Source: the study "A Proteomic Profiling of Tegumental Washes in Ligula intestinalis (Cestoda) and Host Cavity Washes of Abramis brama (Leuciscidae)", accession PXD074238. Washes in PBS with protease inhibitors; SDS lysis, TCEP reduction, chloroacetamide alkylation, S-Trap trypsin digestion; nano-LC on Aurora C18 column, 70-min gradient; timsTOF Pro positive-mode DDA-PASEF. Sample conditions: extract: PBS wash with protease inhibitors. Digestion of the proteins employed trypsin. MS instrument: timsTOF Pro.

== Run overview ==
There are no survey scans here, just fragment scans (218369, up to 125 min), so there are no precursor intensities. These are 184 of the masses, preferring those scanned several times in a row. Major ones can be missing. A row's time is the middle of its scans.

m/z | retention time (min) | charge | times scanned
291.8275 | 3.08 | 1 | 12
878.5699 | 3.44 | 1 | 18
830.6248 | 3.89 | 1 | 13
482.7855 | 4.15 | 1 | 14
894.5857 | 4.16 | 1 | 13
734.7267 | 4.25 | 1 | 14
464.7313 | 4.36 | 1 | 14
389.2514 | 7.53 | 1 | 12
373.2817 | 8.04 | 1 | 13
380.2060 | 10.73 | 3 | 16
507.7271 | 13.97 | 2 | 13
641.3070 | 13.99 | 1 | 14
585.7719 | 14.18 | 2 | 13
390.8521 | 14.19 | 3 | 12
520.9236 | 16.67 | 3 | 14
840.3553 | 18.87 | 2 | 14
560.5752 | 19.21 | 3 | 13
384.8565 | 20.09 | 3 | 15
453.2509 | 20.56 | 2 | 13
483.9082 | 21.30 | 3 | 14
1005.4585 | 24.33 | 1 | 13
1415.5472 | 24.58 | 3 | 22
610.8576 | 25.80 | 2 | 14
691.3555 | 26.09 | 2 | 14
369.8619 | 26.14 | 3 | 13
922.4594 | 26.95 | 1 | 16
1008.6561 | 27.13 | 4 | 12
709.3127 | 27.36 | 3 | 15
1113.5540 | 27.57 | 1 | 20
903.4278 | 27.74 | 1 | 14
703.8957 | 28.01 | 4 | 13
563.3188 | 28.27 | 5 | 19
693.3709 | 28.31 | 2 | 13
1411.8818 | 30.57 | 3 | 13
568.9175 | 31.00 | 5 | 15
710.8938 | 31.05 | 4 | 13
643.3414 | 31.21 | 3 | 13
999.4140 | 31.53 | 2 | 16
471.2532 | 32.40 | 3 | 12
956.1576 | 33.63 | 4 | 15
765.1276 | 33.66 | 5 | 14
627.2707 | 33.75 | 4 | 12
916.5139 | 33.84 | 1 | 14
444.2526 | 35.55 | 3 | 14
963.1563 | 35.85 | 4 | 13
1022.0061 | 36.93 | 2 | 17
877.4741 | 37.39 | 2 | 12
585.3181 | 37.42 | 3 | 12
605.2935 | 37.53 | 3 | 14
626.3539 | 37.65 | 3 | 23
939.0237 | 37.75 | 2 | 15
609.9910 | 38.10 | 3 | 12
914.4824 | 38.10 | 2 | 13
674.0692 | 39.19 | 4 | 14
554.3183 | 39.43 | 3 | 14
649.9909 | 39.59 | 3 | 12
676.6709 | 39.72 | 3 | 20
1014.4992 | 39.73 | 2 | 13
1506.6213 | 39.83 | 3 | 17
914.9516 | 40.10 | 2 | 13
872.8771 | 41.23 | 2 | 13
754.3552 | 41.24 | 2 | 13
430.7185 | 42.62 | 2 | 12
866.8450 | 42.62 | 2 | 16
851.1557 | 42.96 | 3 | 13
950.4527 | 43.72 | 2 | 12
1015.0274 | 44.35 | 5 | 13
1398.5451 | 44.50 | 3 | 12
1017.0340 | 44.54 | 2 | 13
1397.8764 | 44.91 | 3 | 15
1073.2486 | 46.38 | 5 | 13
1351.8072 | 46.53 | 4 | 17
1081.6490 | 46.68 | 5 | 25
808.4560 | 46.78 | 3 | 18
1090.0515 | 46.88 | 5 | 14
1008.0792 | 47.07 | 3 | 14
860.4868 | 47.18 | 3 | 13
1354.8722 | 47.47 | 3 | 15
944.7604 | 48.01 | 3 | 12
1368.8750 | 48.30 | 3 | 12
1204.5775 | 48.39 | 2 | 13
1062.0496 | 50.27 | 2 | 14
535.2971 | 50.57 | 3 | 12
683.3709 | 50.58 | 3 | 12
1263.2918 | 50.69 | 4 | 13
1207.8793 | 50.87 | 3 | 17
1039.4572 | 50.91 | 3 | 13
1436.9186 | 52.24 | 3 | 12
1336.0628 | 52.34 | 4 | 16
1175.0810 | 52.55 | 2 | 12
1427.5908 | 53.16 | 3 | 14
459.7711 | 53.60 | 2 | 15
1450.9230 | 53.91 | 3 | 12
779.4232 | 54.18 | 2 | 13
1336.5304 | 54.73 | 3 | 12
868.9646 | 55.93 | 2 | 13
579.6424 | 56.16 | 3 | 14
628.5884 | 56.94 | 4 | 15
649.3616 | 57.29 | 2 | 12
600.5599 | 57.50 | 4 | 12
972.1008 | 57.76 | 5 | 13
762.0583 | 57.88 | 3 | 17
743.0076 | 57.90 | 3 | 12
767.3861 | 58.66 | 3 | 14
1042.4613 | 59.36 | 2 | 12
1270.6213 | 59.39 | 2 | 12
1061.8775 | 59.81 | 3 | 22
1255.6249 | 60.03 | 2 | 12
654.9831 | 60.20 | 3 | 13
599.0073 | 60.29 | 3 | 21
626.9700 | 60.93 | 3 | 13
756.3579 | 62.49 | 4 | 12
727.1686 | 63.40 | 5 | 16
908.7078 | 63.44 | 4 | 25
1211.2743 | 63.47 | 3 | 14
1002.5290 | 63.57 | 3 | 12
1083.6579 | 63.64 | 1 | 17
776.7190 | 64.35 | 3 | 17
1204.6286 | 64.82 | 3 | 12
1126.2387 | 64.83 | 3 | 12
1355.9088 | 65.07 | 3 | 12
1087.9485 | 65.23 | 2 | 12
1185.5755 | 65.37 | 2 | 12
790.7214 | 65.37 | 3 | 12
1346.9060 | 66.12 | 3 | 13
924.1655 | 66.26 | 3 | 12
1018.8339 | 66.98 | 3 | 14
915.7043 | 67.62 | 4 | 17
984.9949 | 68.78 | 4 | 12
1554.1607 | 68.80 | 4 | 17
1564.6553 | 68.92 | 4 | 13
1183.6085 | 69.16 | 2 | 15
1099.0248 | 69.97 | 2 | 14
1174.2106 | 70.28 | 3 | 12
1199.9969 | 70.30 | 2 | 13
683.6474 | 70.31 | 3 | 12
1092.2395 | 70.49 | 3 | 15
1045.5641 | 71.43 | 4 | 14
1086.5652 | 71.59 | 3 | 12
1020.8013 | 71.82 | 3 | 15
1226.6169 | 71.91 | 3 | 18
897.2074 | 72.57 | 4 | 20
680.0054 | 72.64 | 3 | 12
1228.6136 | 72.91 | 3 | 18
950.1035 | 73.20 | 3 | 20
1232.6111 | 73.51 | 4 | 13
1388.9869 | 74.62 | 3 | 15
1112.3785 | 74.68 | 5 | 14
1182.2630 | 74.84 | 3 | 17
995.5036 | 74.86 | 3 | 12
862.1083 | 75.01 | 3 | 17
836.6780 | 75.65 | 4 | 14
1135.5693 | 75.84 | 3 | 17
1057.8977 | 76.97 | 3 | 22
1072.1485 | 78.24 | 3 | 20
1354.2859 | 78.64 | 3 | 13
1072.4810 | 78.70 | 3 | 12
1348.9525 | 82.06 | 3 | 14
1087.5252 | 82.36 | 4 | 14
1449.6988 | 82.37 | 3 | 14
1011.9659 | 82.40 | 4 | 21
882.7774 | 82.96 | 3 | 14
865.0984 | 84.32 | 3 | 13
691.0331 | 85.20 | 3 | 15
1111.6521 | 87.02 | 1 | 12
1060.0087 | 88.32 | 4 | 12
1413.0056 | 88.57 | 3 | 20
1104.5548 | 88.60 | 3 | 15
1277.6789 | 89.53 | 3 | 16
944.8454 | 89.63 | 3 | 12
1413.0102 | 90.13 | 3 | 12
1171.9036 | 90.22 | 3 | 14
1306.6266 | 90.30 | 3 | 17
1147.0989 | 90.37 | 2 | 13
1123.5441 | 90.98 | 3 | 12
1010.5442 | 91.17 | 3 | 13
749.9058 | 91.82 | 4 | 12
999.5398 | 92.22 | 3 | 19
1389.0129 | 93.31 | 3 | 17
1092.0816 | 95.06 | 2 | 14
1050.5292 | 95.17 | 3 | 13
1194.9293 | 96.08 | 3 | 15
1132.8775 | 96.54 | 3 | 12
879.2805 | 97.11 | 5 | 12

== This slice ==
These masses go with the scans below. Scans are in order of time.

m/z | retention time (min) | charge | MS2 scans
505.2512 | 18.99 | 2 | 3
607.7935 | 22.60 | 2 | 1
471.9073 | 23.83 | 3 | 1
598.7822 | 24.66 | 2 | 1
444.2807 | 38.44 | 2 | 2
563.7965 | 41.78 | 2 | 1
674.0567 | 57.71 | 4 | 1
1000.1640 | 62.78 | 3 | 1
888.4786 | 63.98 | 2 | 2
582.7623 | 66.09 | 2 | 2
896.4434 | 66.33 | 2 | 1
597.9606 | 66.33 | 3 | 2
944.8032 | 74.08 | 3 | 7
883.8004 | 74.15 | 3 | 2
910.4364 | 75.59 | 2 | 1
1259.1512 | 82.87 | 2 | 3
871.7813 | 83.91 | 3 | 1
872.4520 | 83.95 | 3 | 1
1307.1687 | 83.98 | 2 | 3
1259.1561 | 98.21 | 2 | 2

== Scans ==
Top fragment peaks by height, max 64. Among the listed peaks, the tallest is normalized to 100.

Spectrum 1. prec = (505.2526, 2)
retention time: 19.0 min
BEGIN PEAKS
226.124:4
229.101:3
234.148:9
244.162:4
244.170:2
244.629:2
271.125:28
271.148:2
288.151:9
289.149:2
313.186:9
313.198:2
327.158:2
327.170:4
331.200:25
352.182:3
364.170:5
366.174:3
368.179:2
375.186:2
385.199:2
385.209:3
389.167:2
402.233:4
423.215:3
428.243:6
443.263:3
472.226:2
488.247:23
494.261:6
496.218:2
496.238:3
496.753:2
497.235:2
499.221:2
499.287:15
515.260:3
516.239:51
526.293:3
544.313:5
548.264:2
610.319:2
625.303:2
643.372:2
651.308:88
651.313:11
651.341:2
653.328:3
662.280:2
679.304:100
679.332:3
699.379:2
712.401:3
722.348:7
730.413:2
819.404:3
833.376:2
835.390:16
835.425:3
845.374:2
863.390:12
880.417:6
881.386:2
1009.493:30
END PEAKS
Fragment matches: 234.148 = y2 | 331.200 = y3 | 494.261 = y4 | 625.303 = y5 | 722.348 = y6 | 288.151 = b2 | 385.199 = b3 | 516.239 = b4 | 679.304 = b5 | 863.390 = b7 | 313.186 = y3-H2O | 271.125 = b2-NH3 | 368.179 = b3-NH3 | 499.221 = b4-NH3 | 662.280 = b5-NH3 | 845.374 = b7-H2O | 488.247 = a4 | 651.313 = a5 | 835.390 = a7 | 496.238 = prec-H2O 2+ | 1009.493 = prec | 229.101 = internal PM | 548.264 = internal RPMY
Assignment: MRPMYPSK (very strong)

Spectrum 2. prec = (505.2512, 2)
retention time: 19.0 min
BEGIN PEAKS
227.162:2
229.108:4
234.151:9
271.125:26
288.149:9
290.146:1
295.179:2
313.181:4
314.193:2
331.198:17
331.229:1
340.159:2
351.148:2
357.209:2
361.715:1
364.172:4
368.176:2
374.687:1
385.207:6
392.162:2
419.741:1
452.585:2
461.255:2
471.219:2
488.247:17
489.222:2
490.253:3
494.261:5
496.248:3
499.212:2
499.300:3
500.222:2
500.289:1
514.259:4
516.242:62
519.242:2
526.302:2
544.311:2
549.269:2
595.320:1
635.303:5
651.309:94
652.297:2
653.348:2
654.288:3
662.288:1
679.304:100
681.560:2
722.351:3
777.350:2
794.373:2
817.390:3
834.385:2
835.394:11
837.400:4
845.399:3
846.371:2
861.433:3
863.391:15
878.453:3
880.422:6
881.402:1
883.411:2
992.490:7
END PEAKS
Same precursor as scan 1 and at about the same time. The peaks in common include that scan's b2, b3, b4, b5, b7, y3, y4 and y6.
Fragment matches: 331.198 = y3 | 494.261 = y4 | 722.351 = y6 | 878.453 = y7 | 288.149 = b2 | 385.207 = b3 | 516.242 = b4 | 679.304 = b5 | 340.159 = b5 2+ | 863.391 = b7 | 861.433 = y7-NH3 | 271.125 = b2-NH3 | 368.176 = b3-NH3 | 499.212 = b4-NH3 | 846.371 = b7-NH3 | 357.209 = a3 | 488.247 = a4 | 651.309 = a5 | 835.394 = a7 | 496.248 = prec-H2O 2+ | 392.162 = internal PMY
Assignment: MRPMYPSK (strong)

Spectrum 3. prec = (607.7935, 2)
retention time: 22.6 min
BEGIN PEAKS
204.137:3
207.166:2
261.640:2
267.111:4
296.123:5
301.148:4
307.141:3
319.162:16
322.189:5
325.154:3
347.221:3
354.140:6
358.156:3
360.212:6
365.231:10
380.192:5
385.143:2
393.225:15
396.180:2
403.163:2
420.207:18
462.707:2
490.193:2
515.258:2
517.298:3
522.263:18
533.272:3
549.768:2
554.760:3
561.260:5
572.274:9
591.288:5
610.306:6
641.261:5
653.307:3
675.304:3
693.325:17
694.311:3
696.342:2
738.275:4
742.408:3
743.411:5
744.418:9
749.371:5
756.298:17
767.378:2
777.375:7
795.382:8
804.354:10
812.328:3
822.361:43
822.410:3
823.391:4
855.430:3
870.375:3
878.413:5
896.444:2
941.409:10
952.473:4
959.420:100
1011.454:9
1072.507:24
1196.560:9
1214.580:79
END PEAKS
Fragment matches: 204.137 = y2 | 319.162 = y3 | 420.207 = y4 | 693.325 = y6 | 822.361 = y7 | 959.420 = y8 | 1072.507 = y9 | 572.274 = y10 2+ | 393.225 = b4 | 522.263 = b5 | 261.640 = b5 2+ | 795.382 = b7 | 896.444 = b8 | 1011.454 = b9 | 301.148 = y3-H2O | 675.304 = y6-H2O | 804.354 = y7-H2O | 941.409 = y8-H2O | 777.375 = b7-H2O | 878.413 = b8-H2O | 365.231 = a4 | 1214.580 = prec | 267.111 = internal HE | 322.189 = internal AIH | 380.192 = internal IHE | 403.163 = internal EAW[Oxidation] | 490.193 = internal AW[Oxidation]TD
Assignment: AAIHEAW[Oxidation]TDGK (moderate)

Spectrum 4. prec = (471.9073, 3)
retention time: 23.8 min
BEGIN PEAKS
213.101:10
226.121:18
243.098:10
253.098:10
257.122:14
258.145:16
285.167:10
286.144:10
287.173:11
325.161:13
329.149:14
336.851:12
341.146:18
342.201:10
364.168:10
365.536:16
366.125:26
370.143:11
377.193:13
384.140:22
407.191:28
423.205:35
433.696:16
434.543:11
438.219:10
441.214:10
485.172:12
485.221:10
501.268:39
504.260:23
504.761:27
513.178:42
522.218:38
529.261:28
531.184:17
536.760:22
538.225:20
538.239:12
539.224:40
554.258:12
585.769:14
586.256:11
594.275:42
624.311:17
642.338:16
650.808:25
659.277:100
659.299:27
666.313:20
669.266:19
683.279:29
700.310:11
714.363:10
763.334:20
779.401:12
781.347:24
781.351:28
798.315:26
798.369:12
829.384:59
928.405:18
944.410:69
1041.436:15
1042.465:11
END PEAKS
Fragment matches: 407.191 = y3 | 522.218 = y4 | 659.277 = y5 | 829.384 = y7 | 944.410 = y8 | 536.760 = y9 2+ | 594.275 = y10 2+ | 650.808 = y11 2+ | 342.201 = b3 | 642.338 = b6 | 504.260 = b9 2+ | 258.145 = y2-H2O | 253.098 = y4-NH3 2+ | 585.769 = y10-NH3 2+ | 513.178 = internal HDME | 504.761 = b9 2+ isotope
Assignment: LIDKDGIHDMEK (very strong)

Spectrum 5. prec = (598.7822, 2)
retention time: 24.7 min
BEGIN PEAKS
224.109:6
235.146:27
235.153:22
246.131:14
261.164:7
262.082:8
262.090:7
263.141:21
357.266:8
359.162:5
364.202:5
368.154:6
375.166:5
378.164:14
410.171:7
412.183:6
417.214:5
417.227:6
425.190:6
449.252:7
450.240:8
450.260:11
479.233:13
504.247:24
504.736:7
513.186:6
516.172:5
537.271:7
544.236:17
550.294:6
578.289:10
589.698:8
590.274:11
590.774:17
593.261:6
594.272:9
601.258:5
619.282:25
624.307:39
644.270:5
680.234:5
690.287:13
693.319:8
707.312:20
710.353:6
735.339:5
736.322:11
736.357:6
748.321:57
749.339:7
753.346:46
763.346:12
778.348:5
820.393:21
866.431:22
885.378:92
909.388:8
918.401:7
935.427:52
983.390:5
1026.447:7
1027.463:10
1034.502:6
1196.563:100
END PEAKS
Fragment matches: 417.214 = y3 | 504.247 = y4 | 619.282 = y5 | 748.321 = y6 | 885.378 = y7 | 449.252 = b4 | 578.289 = b5 | 693.319 = b6 | 601.258 = y5-H2O | 550.294 = a5 | 590.274 = prec-NH3 2+ | 1196.563 = prec
Assignment: [Formyl]-LGIHEDSQNR (weak)

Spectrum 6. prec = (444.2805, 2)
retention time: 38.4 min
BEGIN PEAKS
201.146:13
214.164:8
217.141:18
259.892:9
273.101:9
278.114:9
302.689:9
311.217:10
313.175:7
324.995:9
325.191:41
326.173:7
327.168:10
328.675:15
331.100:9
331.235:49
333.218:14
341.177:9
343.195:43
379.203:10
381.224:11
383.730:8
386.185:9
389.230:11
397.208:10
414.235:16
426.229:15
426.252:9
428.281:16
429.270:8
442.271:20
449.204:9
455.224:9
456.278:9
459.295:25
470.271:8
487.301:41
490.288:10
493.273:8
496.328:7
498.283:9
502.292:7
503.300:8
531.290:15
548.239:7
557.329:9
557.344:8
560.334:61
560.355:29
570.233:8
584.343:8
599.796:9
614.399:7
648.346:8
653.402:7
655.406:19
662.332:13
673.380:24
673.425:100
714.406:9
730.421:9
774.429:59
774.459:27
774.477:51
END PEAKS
Fragment matches: 331.235 = y3 | 459.295 = y4 | 560.334 = y5 | 673.425 = y6 | 774.477 = y7 | 429.270 = b4 | 557.329 = b5 | 442.271 = y4-NH3 | 655.406 = y6-H2O | 414.235 = internal TQLA
Assignment: LTLTQLAK (moderate)

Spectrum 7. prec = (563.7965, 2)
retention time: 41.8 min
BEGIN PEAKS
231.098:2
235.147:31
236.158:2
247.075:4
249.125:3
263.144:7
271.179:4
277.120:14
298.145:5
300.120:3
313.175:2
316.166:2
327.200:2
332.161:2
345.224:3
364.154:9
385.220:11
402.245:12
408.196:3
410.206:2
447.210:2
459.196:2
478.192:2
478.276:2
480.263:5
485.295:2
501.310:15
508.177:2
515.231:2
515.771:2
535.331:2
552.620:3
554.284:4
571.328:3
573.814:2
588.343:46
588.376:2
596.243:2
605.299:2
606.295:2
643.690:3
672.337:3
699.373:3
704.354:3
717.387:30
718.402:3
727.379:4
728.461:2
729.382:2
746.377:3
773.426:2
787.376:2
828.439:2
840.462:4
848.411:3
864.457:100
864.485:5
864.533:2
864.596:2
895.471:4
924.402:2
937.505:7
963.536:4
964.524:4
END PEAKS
Fragment matches: 345.224 = y3 | 402.245 = y4 | 501.310 = y5 | 588.343 = y6 | 717.387 = y7 | 864.457 = y8 | 963.536 = y9 | 410.206 = b3 | 271.179 = y2-NH3 | 385.220 = y4-NH3 | 571.328 = y6-NH3 | 699.373 = y7-H2O | 235.147 = a2 | 327.200 = internal VGGI
Assignment: YVFESVGGIR (very strong)

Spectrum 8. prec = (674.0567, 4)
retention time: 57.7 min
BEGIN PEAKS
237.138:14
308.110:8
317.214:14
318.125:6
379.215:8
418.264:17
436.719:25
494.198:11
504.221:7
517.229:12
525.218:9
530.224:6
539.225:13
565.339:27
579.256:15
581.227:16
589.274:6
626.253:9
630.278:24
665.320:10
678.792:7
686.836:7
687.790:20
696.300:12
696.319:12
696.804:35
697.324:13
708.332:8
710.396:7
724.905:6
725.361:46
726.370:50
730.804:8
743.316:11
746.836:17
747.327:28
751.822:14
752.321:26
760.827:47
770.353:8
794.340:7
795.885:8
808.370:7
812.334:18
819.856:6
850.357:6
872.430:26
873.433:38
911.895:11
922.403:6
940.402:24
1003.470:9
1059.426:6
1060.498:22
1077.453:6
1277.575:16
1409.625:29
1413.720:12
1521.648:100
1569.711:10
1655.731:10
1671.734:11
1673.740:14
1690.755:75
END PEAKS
Fragment matches: 317.214 = y3 | 418.264 = y4 | 565.339 = y5 | 725.361 = y6 | 872.430 = y7 | 436.719 = y7 2+ | 1003.470 = y8 | 1060.498 = y9 | 626.253 = b6 | 812.334 = b7 | 940.402 = b8 | 1077.453 = b9 | 539.225 = b9 2+ | 1277.575 = b11 | 696.804 = b12 2+ | 760.827 = b13 2+ | 1690.755 = b15 | 708.332 = y6-NH3 | 494.198 = b5-H2O | 1059.426 = b9-H2O | 530.224 = b9-H2O 2+ | 630.278 = b11-H2O 2+ | 687.790 = b12-H2O 2+ | 751.822 = b13-H2O 2+ | 752.321 = b13-NH3 2+ | 808.370 = b14-H2O 2+ | 1673.740 = b15-NH3
Assignment: EGSTHNWQHVTDQIGMFC[Carbamidomethyl]FTGLK (very strong)

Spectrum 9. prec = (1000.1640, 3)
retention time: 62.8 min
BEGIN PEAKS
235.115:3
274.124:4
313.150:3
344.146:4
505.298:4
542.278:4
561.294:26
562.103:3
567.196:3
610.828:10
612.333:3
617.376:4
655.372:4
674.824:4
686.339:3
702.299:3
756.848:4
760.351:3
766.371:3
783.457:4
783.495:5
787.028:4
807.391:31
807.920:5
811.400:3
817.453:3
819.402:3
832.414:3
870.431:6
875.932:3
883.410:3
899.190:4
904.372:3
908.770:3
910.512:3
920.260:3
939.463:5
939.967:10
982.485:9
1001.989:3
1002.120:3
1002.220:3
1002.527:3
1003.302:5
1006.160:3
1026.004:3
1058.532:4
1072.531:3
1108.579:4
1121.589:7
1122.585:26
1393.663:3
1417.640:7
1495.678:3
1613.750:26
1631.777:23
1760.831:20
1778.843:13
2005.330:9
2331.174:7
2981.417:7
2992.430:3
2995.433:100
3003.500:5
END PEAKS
Fragment matches: 505.298 = y5 | 1121.589 = y11 | 561.294 = y11 2+ | 610.828 = y12 2+ | 655.372 = b6 | 783.457 = b7 | 1631.777 = b15 | 1778.843 = b16 | 939.463 = b17 2+ | 1613.750 = b15-H2O | 807.391 = b15-H2O 2+ | 1760.831 = b16-H2O | 939.967 = b17 2+ isotope
Assignment: [Formyl]-LVISDVKPEDAGDYTFVPDGYALSLSAK (very weak); LVIS[Formyl]DVKPEDAGDYTFVPDGYALSLSAK (very weak)
These differ only in where the modification sits.

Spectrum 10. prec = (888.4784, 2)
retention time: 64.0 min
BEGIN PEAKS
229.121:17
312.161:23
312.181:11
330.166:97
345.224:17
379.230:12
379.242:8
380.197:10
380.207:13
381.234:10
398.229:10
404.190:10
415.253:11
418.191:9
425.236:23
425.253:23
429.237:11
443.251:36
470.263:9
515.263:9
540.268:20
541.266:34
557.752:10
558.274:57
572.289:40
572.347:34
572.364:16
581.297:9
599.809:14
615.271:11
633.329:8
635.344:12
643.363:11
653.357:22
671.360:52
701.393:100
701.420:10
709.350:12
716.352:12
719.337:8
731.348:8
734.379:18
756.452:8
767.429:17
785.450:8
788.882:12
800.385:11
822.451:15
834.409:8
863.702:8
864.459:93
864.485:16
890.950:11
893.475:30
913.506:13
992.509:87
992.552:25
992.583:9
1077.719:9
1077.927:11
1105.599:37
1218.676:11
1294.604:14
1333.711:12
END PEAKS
Fragment matches: 345.224 = y3 | 572.347 = y5 | 701.393 = y6 | 864.459 = y7 | 992.509 = y8 | 1105.599 = y9 | 1218.676 = y10 | 1333.711 = y11 | 229.121 = b2 | 330.166 = b3 | 443.251 = b4 | 558.274 = b5 | 671.360 = b6 | 312.161 = b3-H2O | 425.236 = b4-H2O | 540.268 = b5-H2O | 653.357 = b6-H2O | 415.253 = a4 | 643.363 = a6 | 429.237 = internal VTLD | 470.263 = internal DLLQ
Assignment: EVTLDLLQYENIAVR (very strong)

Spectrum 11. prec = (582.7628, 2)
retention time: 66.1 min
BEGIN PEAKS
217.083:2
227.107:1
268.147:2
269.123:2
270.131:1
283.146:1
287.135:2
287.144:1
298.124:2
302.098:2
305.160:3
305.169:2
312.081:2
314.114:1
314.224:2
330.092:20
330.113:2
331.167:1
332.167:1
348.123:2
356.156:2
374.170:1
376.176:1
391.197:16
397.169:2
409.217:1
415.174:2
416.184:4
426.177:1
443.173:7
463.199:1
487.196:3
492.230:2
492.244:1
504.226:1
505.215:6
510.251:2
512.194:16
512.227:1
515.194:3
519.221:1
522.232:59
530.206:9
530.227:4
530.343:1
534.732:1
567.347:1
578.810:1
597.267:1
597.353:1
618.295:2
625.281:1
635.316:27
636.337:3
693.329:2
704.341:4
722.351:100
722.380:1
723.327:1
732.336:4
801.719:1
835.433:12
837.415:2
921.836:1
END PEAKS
Fragment matches: 391.197 = y3 | 522.232 = y4 | 635.316 = y5 | 722.351 = y6 | 835.433 = y7 | 330.092 = b2 | 443.173 = b3 | 530.206 = b4 | 287.135 = y2-NH3 | 374.170 = y3-NH3 | 504.226 = y4-H2O | 505.215 = y4-NH3 | 618.295 = y5-NH3 | 704.341 = y6-H2O | 409.217 = y7-H2O 2+ | 312.081 = b2-H2O | 512.194 = b4-H2O | 625.281 = b5-H2O | 302.098 = a2 | 415.174 = a3 | 217.083 = internal SE | 330.113 = internal MSE-H2O | 348.123 = internal MSE
Assignment: C[Pyro-carbamidomethyl]WISIMSER (moderate)

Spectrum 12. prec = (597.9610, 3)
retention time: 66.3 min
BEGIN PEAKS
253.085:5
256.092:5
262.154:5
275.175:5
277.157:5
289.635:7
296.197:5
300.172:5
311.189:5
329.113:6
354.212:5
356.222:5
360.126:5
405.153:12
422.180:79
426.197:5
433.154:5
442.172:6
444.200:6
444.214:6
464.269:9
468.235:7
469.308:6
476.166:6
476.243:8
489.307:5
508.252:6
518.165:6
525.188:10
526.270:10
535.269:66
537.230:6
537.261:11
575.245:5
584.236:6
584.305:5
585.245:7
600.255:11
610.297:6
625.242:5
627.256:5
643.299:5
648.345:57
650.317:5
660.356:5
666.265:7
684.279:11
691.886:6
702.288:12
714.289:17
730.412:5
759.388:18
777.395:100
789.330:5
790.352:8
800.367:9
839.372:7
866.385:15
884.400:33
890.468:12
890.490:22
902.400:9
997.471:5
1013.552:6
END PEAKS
Fragment matches: 262.154 = y2 | 422.180 = y3 | 535.269 = y4 | 648.345 = y5 | 777.395 = y6 | 890.468 = y7 | 444.214 = b5 | 702.288 = b7 | 789.330 = b8 | 902.400 = b9 | 405.153 = y3-NH3 | 759.388 = y6-H2O | 426.197 = b5-H2O | 684.279 = b7-H2O | 884.400 = b9-H2O | 997.471 = b10-H2O
Assignment: GLGTDEESLIEILC[Carbamidomethyl]SR (very strong)

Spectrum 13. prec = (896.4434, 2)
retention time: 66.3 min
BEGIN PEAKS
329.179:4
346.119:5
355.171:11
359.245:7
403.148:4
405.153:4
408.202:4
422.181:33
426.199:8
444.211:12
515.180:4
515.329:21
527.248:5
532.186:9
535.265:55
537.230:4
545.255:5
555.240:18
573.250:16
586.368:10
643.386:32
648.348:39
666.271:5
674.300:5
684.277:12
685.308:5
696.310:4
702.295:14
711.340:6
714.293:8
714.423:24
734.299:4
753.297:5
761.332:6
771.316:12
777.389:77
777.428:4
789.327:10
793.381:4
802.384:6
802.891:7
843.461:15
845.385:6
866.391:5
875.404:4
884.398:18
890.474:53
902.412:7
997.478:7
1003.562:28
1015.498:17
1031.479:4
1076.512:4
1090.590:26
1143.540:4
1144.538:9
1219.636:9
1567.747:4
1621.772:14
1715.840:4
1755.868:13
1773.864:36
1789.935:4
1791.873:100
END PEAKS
The same neutral mass as scan 12, in a different charge state and at about the same time. Shared peaks include scan 12's b7, b8, b9, y3, y4, y5, y6 and y7.
Fragment matches: 422.181 = y3 | 535.265 = y4 | 648.348 = y5 | 777.389 = y6 | 890.474 = y7 | 1003.562 = y8 | 1090.590 = y9 | 1219.636 = y10 | 1621.772 = y14 | 329.179 = b4 | 444.211 = b5 | 573.250 = b6 | 702.295 = b7 | 789.327 = b8 | 902.412 = b9 | 1015.498 = b10 | 1144.538 = b11 | 405.153 = y3-NH3 | 802.384 = y14-H2O 2+ | 426.199 = b5-H2O | 555.240 = b6-H2O | 684.277 = b7-H2O | 771.316 = b8-H2O | 884.398 = b9-H2O | 997.478 = b10-H2O | 545.255 = a6 | 674.300 = a7 | 761.332 = a8 | 1791.873 = prec | 403.148 = internal GTDE | 802.891 = y14-H2O 2+ isotope
Assignment: GLGTDEESLIEILC[Carbamidomethyl]SR (very strong)

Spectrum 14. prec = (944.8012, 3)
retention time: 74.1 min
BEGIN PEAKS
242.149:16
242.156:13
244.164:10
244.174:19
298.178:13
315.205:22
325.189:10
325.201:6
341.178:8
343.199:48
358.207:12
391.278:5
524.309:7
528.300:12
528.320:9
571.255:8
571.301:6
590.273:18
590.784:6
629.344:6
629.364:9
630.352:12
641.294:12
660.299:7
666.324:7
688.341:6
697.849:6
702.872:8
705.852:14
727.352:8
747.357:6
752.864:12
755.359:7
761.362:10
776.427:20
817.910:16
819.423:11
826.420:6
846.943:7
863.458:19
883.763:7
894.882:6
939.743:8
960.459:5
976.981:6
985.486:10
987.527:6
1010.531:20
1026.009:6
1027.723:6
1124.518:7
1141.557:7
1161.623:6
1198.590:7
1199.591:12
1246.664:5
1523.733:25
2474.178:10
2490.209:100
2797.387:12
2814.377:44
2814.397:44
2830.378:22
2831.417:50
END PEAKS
Fragment matches: 244.164 = y2 | 358.207 = y3 | 528.320 = y5 | 629.364 = y6 | 776.427 = y7 | 863.458 = y8 | 1010.531 = y9 | 1141.557 = y10 | 1198.590 = y11 | 2490.209 = y22 | 242.149 = b3 | 343.199 = b4 | 761.362 = b14 2+ | 817.910 = b15 2+ | 985.486 = b18 2+ | 341.178 = y3-NH3 | 590.784 = y11-H2O 2+ | 826.420 = y15-H2O 2+ | 325.189 = b4-H2O | 688.341 = b13-H2O 2+ | 752.864 = b14-NH3 2+
Assignment: ALGTPGTWEHITEQIGMFSFTGLNPK (strong)

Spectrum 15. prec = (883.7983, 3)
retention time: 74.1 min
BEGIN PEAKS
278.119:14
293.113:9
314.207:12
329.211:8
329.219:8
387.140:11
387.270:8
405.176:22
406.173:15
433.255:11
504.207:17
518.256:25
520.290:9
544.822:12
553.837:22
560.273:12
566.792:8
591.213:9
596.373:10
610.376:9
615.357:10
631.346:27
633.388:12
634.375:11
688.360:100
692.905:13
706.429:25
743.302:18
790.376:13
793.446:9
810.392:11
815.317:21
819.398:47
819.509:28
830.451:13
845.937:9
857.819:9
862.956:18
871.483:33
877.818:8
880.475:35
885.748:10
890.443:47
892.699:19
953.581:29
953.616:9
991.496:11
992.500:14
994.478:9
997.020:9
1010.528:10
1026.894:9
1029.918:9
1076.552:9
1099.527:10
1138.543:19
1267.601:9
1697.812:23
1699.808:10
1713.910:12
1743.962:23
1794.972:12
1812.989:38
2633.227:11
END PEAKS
Fragment matches: 405.176 = y3 | 518.256 = y4 | 631.346 = y5 | 688.360 = y6 | 819.398 = y7 | 890.443 = y8 | 991.496 = y9 | 1138.543 = y10 | 1267.601 = y11 | 1697.812 = y15 | 880.475 = b16 2+ | 544.822 = b11-H2O 2+ | 871.483 = b16-H2O 2+ | 1812.989 = b17-H2O | 293.113 = internal YE | 560.273 = internal PGIYE
Assignment: TALSRPVNLPGIYEFTAMGLLDDR (strong)

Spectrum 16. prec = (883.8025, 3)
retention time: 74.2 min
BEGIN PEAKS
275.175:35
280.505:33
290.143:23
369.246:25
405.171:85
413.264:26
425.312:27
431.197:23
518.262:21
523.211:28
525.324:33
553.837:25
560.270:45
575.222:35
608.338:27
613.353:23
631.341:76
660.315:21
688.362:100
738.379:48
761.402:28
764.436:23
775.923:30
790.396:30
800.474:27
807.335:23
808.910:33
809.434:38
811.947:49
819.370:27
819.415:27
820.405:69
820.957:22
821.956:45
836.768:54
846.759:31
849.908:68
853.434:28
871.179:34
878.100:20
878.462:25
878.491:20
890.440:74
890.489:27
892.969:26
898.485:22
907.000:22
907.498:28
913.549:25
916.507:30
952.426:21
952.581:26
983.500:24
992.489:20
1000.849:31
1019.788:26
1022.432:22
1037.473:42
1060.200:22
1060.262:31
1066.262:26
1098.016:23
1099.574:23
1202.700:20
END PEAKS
Same precursor as scan 15 and at about the same time. Shared peaks include scan 15's y3, y4, y5, y6, y7 and y8.
Fragment matches: 290.143 = y2 | 405.171 = y3 | 518.262 = y4 | 631.341 = y5 | 688.362 = y6 | 819.415 = y7 | 890.440 = y8 | 1202.700 = b12-NH3 | 820.957 = b15-H2O 2+ | 907.000 = b17-H2O 2+ | 560.270 = internal PGIYE | 907.498 = b17-H2O 2+ isotope
Assignment: TALSRPVNLPGIYEFTAMGLLDDR (strong)

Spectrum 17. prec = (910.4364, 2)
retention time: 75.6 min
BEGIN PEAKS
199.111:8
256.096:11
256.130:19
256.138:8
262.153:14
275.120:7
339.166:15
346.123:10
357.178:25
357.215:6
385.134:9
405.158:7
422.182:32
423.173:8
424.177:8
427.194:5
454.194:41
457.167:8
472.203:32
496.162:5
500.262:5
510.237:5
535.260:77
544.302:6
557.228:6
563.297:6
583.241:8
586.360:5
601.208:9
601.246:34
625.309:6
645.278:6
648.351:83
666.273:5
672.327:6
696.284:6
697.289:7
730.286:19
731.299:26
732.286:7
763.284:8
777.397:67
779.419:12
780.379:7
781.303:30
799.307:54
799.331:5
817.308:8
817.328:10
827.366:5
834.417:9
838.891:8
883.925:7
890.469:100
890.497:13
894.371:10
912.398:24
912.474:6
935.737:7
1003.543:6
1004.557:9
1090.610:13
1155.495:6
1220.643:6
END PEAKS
Relative to scan 13, this peptide measures about 27.99 Da heavier. Shared peaks include that scan's y3, y4, y5, y6, y7, y8 and y9. Moved by the same mass: that scan's b5 to 472.203, b6 to 601.246, b7 to 730.286, b8 to 817.328.
Fragment matches: 262.153 = y2 | 422.182 = y3 | 535.260 = y4 | 648.351 = y5 | 777.397 = y6 | 890.469 = y7 | 1003.543 = y8 | 1090.610 = y9 | 199.111 = b2 | 256.130 = b3 | 357.178 = b4 | 472.203 = b5 | 601.246 = b6 | 730.286 = b7 | 817.328 = b8 | 405.158 = y3-NH3 | 339.166 = b4-H2O | 454.194 = b5-H2O | 583.241 = b6-H2O | 799.307 = b8-H2O | 912.398 = b9-H2O | 346.123 = internal TDE
Assignment: [Formyl]-GLGTDEESLIEILC[Carbamidomethyl]SR (strong)

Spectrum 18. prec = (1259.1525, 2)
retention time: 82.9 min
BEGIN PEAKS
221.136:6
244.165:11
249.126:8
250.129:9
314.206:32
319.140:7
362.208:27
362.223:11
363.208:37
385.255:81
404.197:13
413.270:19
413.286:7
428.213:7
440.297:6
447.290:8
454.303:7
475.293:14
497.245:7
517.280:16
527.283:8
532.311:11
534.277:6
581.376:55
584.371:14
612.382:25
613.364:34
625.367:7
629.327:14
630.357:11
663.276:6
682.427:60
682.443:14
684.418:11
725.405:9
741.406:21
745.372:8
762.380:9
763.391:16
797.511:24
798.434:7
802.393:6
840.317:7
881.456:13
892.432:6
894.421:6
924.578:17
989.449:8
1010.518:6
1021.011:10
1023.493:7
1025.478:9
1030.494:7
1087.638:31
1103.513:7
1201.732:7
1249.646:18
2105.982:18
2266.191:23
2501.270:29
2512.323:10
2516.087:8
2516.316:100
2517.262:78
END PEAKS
Fragment matches: 244.165 = y2 | 404.197 = y3 | 517.280 = y4 | 630.357 = y5 | 314.206 = b3 | 413.270 = b4 | 612.382 = b6 | 741.406 = b7 | 798.434 = b8 | 584.371 = a6 | 1249.646 = prec-H2O 2+
Assignment: SLLVQAEGIEKTETNSWLLC[Carbamidomethyl]PK selected as M+1 (moderate); SLLVQAEGIEKTETN[Deamidated]SWLLC[Carbamidomethyl]PK (very weak)
Deamidation and a 13C precursor both add about 1 Da.

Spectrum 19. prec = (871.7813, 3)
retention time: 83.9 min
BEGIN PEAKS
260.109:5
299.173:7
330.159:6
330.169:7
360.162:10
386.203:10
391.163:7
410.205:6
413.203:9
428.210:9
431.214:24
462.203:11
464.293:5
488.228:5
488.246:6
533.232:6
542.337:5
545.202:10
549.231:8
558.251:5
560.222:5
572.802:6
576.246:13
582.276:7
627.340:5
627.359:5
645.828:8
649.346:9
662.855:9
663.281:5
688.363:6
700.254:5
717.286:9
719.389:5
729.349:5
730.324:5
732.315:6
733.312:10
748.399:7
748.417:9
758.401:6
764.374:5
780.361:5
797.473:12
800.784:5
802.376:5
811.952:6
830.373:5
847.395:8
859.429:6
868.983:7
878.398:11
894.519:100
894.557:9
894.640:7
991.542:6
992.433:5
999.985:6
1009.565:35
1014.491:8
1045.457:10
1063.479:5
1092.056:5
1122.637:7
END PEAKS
Fragment matches: 464.293 = y4 | 797.473 = y7 | 894.519 = y8 | 1009.565 = y9 | 1122.637 = y10 | 627.340 = y11 2+ | 662.855 = y12 2+ | 719.389 = y13 2+ | 1092.056 = y20 2+ | 431.214 = b4 | 488.228 = b5 | 878.398 = b8 | 992.433 = b9 | 1063.479 = b10 | 991.542 = y9-H2O | 413.203 = b4-H2O | 732.315 = b7-NH3 | 1045.457 = b10-H2O | 299.173 = internal NAI | 391.163 = internal NFE | 649.346 = internal PPHVFA
Assignment: SE[Methyl]LSGNFENAILAMLDPPHVFAVK (moderate)

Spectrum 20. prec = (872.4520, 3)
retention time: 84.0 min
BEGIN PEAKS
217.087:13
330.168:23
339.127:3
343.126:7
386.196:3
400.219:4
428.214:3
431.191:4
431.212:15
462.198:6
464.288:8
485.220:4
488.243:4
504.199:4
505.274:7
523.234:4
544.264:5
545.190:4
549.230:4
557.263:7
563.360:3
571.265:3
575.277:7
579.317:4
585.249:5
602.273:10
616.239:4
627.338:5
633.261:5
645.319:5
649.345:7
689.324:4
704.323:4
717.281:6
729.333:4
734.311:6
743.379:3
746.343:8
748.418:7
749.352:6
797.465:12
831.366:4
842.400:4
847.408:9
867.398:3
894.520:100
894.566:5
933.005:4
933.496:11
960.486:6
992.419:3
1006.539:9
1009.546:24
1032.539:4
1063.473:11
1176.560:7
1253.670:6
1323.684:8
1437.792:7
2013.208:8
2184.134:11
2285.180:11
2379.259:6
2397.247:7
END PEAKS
Fragment matches: 464.288 = y4 | 563.360 = y5 | 797.465 = y7 | 894.520 = y8 | 1009.546 = y9 | 505.274 = y9 2+ | 330.168 = b3 | 1323.684 = y12-NH3 | 1176.560 = b22-H2O 2+ | 428.214 = internal ENAI | 462.198 = internal FENA | 649.345 = internal PPHVFA
Assignment: SELSGNFENAILAM[Oxidation]LDPPHVFAVK (strong)

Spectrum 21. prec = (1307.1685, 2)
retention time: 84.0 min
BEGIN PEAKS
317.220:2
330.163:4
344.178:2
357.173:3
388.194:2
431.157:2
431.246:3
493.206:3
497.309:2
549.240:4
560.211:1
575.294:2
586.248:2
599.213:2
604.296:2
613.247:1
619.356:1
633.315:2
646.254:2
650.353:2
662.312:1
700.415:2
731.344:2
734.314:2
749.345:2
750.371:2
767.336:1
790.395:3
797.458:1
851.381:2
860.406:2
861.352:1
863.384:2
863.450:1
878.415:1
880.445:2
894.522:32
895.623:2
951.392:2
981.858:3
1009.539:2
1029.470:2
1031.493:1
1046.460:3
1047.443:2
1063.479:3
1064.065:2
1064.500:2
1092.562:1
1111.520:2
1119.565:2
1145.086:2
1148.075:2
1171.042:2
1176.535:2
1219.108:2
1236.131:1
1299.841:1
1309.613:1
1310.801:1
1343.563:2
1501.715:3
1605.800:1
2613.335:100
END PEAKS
Fragment matches: 317.220 = y3 | 700.415 = y6 | 797.458 = y7 | 894.522 = y8 | 1009.539 = y9 | 344.178 = b3 | 749.345 = b7 | 1063.479 = b10 | 1176.535 = b11 | 731.344 = b7-H2O | 861.352 = b8-NH3 | 1046.460 = b10-NH3 | 2613.335 = prec
Assignment: SE[Methyl]LSGNFENAILAMLDPPHVFAVK (very weak)

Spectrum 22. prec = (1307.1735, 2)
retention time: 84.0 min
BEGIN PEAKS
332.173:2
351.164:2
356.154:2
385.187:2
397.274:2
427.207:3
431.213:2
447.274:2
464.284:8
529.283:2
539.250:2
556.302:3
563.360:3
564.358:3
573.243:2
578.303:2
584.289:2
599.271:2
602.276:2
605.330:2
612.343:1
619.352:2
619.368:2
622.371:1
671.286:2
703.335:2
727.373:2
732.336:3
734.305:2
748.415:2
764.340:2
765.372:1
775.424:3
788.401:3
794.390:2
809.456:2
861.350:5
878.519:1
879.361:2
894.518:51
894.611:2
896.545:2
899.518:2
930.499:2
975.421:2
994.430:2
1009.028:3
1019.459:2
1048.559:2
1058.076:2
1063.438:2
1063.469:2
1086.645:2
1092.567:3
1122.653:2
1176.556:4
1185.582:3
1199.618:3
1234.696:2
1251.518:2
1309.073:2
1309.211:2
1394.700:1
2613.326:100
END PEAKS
Fragment matches: 464.284 = y4 | 563.360 = y5 | 894.518 = y8 | 1122.653 = y10 | 431.213 = b4 | 602.276 = b6 | 1063.469 = b10 | 1176.556 = b11 | 861.350 = b8-NH3 | 975.421 = b9-NH3 | 2613.326 = prec | 332.173 = internal PPH
Assignment: SE[Methyl]LSGNFENAILAMLDPPHVFAVK (very weak)

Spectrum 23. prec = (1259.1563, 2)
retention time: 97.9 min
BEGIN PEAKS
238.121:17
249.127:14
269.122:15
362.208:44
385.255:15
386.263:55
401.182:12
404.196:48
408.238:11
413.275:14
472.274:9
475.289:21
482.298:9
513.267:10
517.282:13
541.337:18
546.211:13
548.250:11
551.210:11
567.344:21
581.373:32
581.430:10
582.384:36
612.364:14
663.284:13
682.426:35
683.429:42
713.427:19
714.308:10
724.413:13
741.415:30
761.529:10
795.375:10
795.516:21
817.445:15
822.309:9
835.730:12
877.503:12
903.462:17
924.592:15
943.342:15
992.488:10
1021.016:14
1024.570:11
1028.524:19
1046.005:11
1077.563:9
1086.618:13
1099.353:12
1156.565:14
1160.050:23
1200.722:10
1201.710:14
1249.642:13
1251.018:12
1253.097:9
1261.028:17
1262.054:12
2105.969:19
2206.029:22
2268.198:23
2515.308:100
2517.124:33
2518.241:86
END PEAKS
Fragment matches: 404.196 = y3 | 517.282 = y4 | 903.462 = y7 | 413.275 = b4 | 541.337 = b5 | 612.364 = b6 | 741.415 = b7 | 1249.642 = prec-H2O 2+
Assignment: SLLVQAEGIEKTETNSWLLC[Carbamidomethyl]PK selected as M+1 (weak); SLLVQAEGIEKTETN[Deamidated]SWLLC[Carbamidomethyl]PK (very weak)
Deamidation and a 13C precursor both add about 1 Da.

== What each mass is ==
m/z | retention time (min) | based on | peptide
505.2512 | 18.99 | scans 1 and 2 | MRPMYPSK
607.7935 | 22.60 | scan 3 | AAIHEAW[Oxidation]TDGK (uncertain)
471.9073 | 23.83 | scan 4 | LIDKDGIHDMEK
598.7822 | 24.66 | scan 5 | [Formyl]-LGIHEDSQNR (uncertain)
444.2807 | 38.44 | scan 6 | LTLTQLAK (uncertain)
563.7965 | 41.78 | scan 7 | YVFESVGGIR
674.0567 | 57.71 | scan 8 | EGSTHNWQHVTDQIGMFC[Carbamidomethyl]FTGLK
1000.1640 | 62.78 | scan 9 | [Formyl]-LVISDVKPEDAGDYTFVPDGYALSLSAK (only a guess)
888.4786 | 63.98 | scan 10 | EVTLDLLQYENIAVR
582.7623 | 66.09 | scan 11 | C[Pyro-carbamidomethyl]WISIMSER (uncertain)
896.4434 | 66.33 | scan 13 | GLGTDEESLIEILC[Carbamidomethyl]SR
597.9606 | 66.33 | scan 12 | GLGTDEESLIEILC[Carbamidomethyl]SR
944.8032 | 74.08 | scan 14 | ALGTPGTWEHITEQIGMFSFTGLNPK
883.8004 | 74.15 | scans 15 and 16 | TALSRPVNLPGIYEFTAMGLLDDR
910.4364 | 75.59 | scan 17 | [Formyl]-GLGTDEESLIEILC[Carbamidomethyl]SR
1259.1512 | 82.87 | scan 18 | SLLVQAEGIEKTETNSWLLC[Carbamidomethyl]PK selected as M+1 (uncertain)
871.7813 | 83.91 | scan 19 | SE[Methyl]LSGNFENAILAMLDPPHVFAVK (uncertain)
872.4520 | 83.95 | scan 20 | SELSGNFENAILAM[Oxidation]LDPPHVFAVK
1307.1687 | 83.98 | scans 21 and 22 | SE[Methyl]LSGNFENAILAMLDPPHVFAVK (only a guess)
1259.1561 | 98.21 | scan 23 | SLLVQAEGIEKTETNSWLLC[Carbamidomethyl]PK selected as M+1 (uncertain)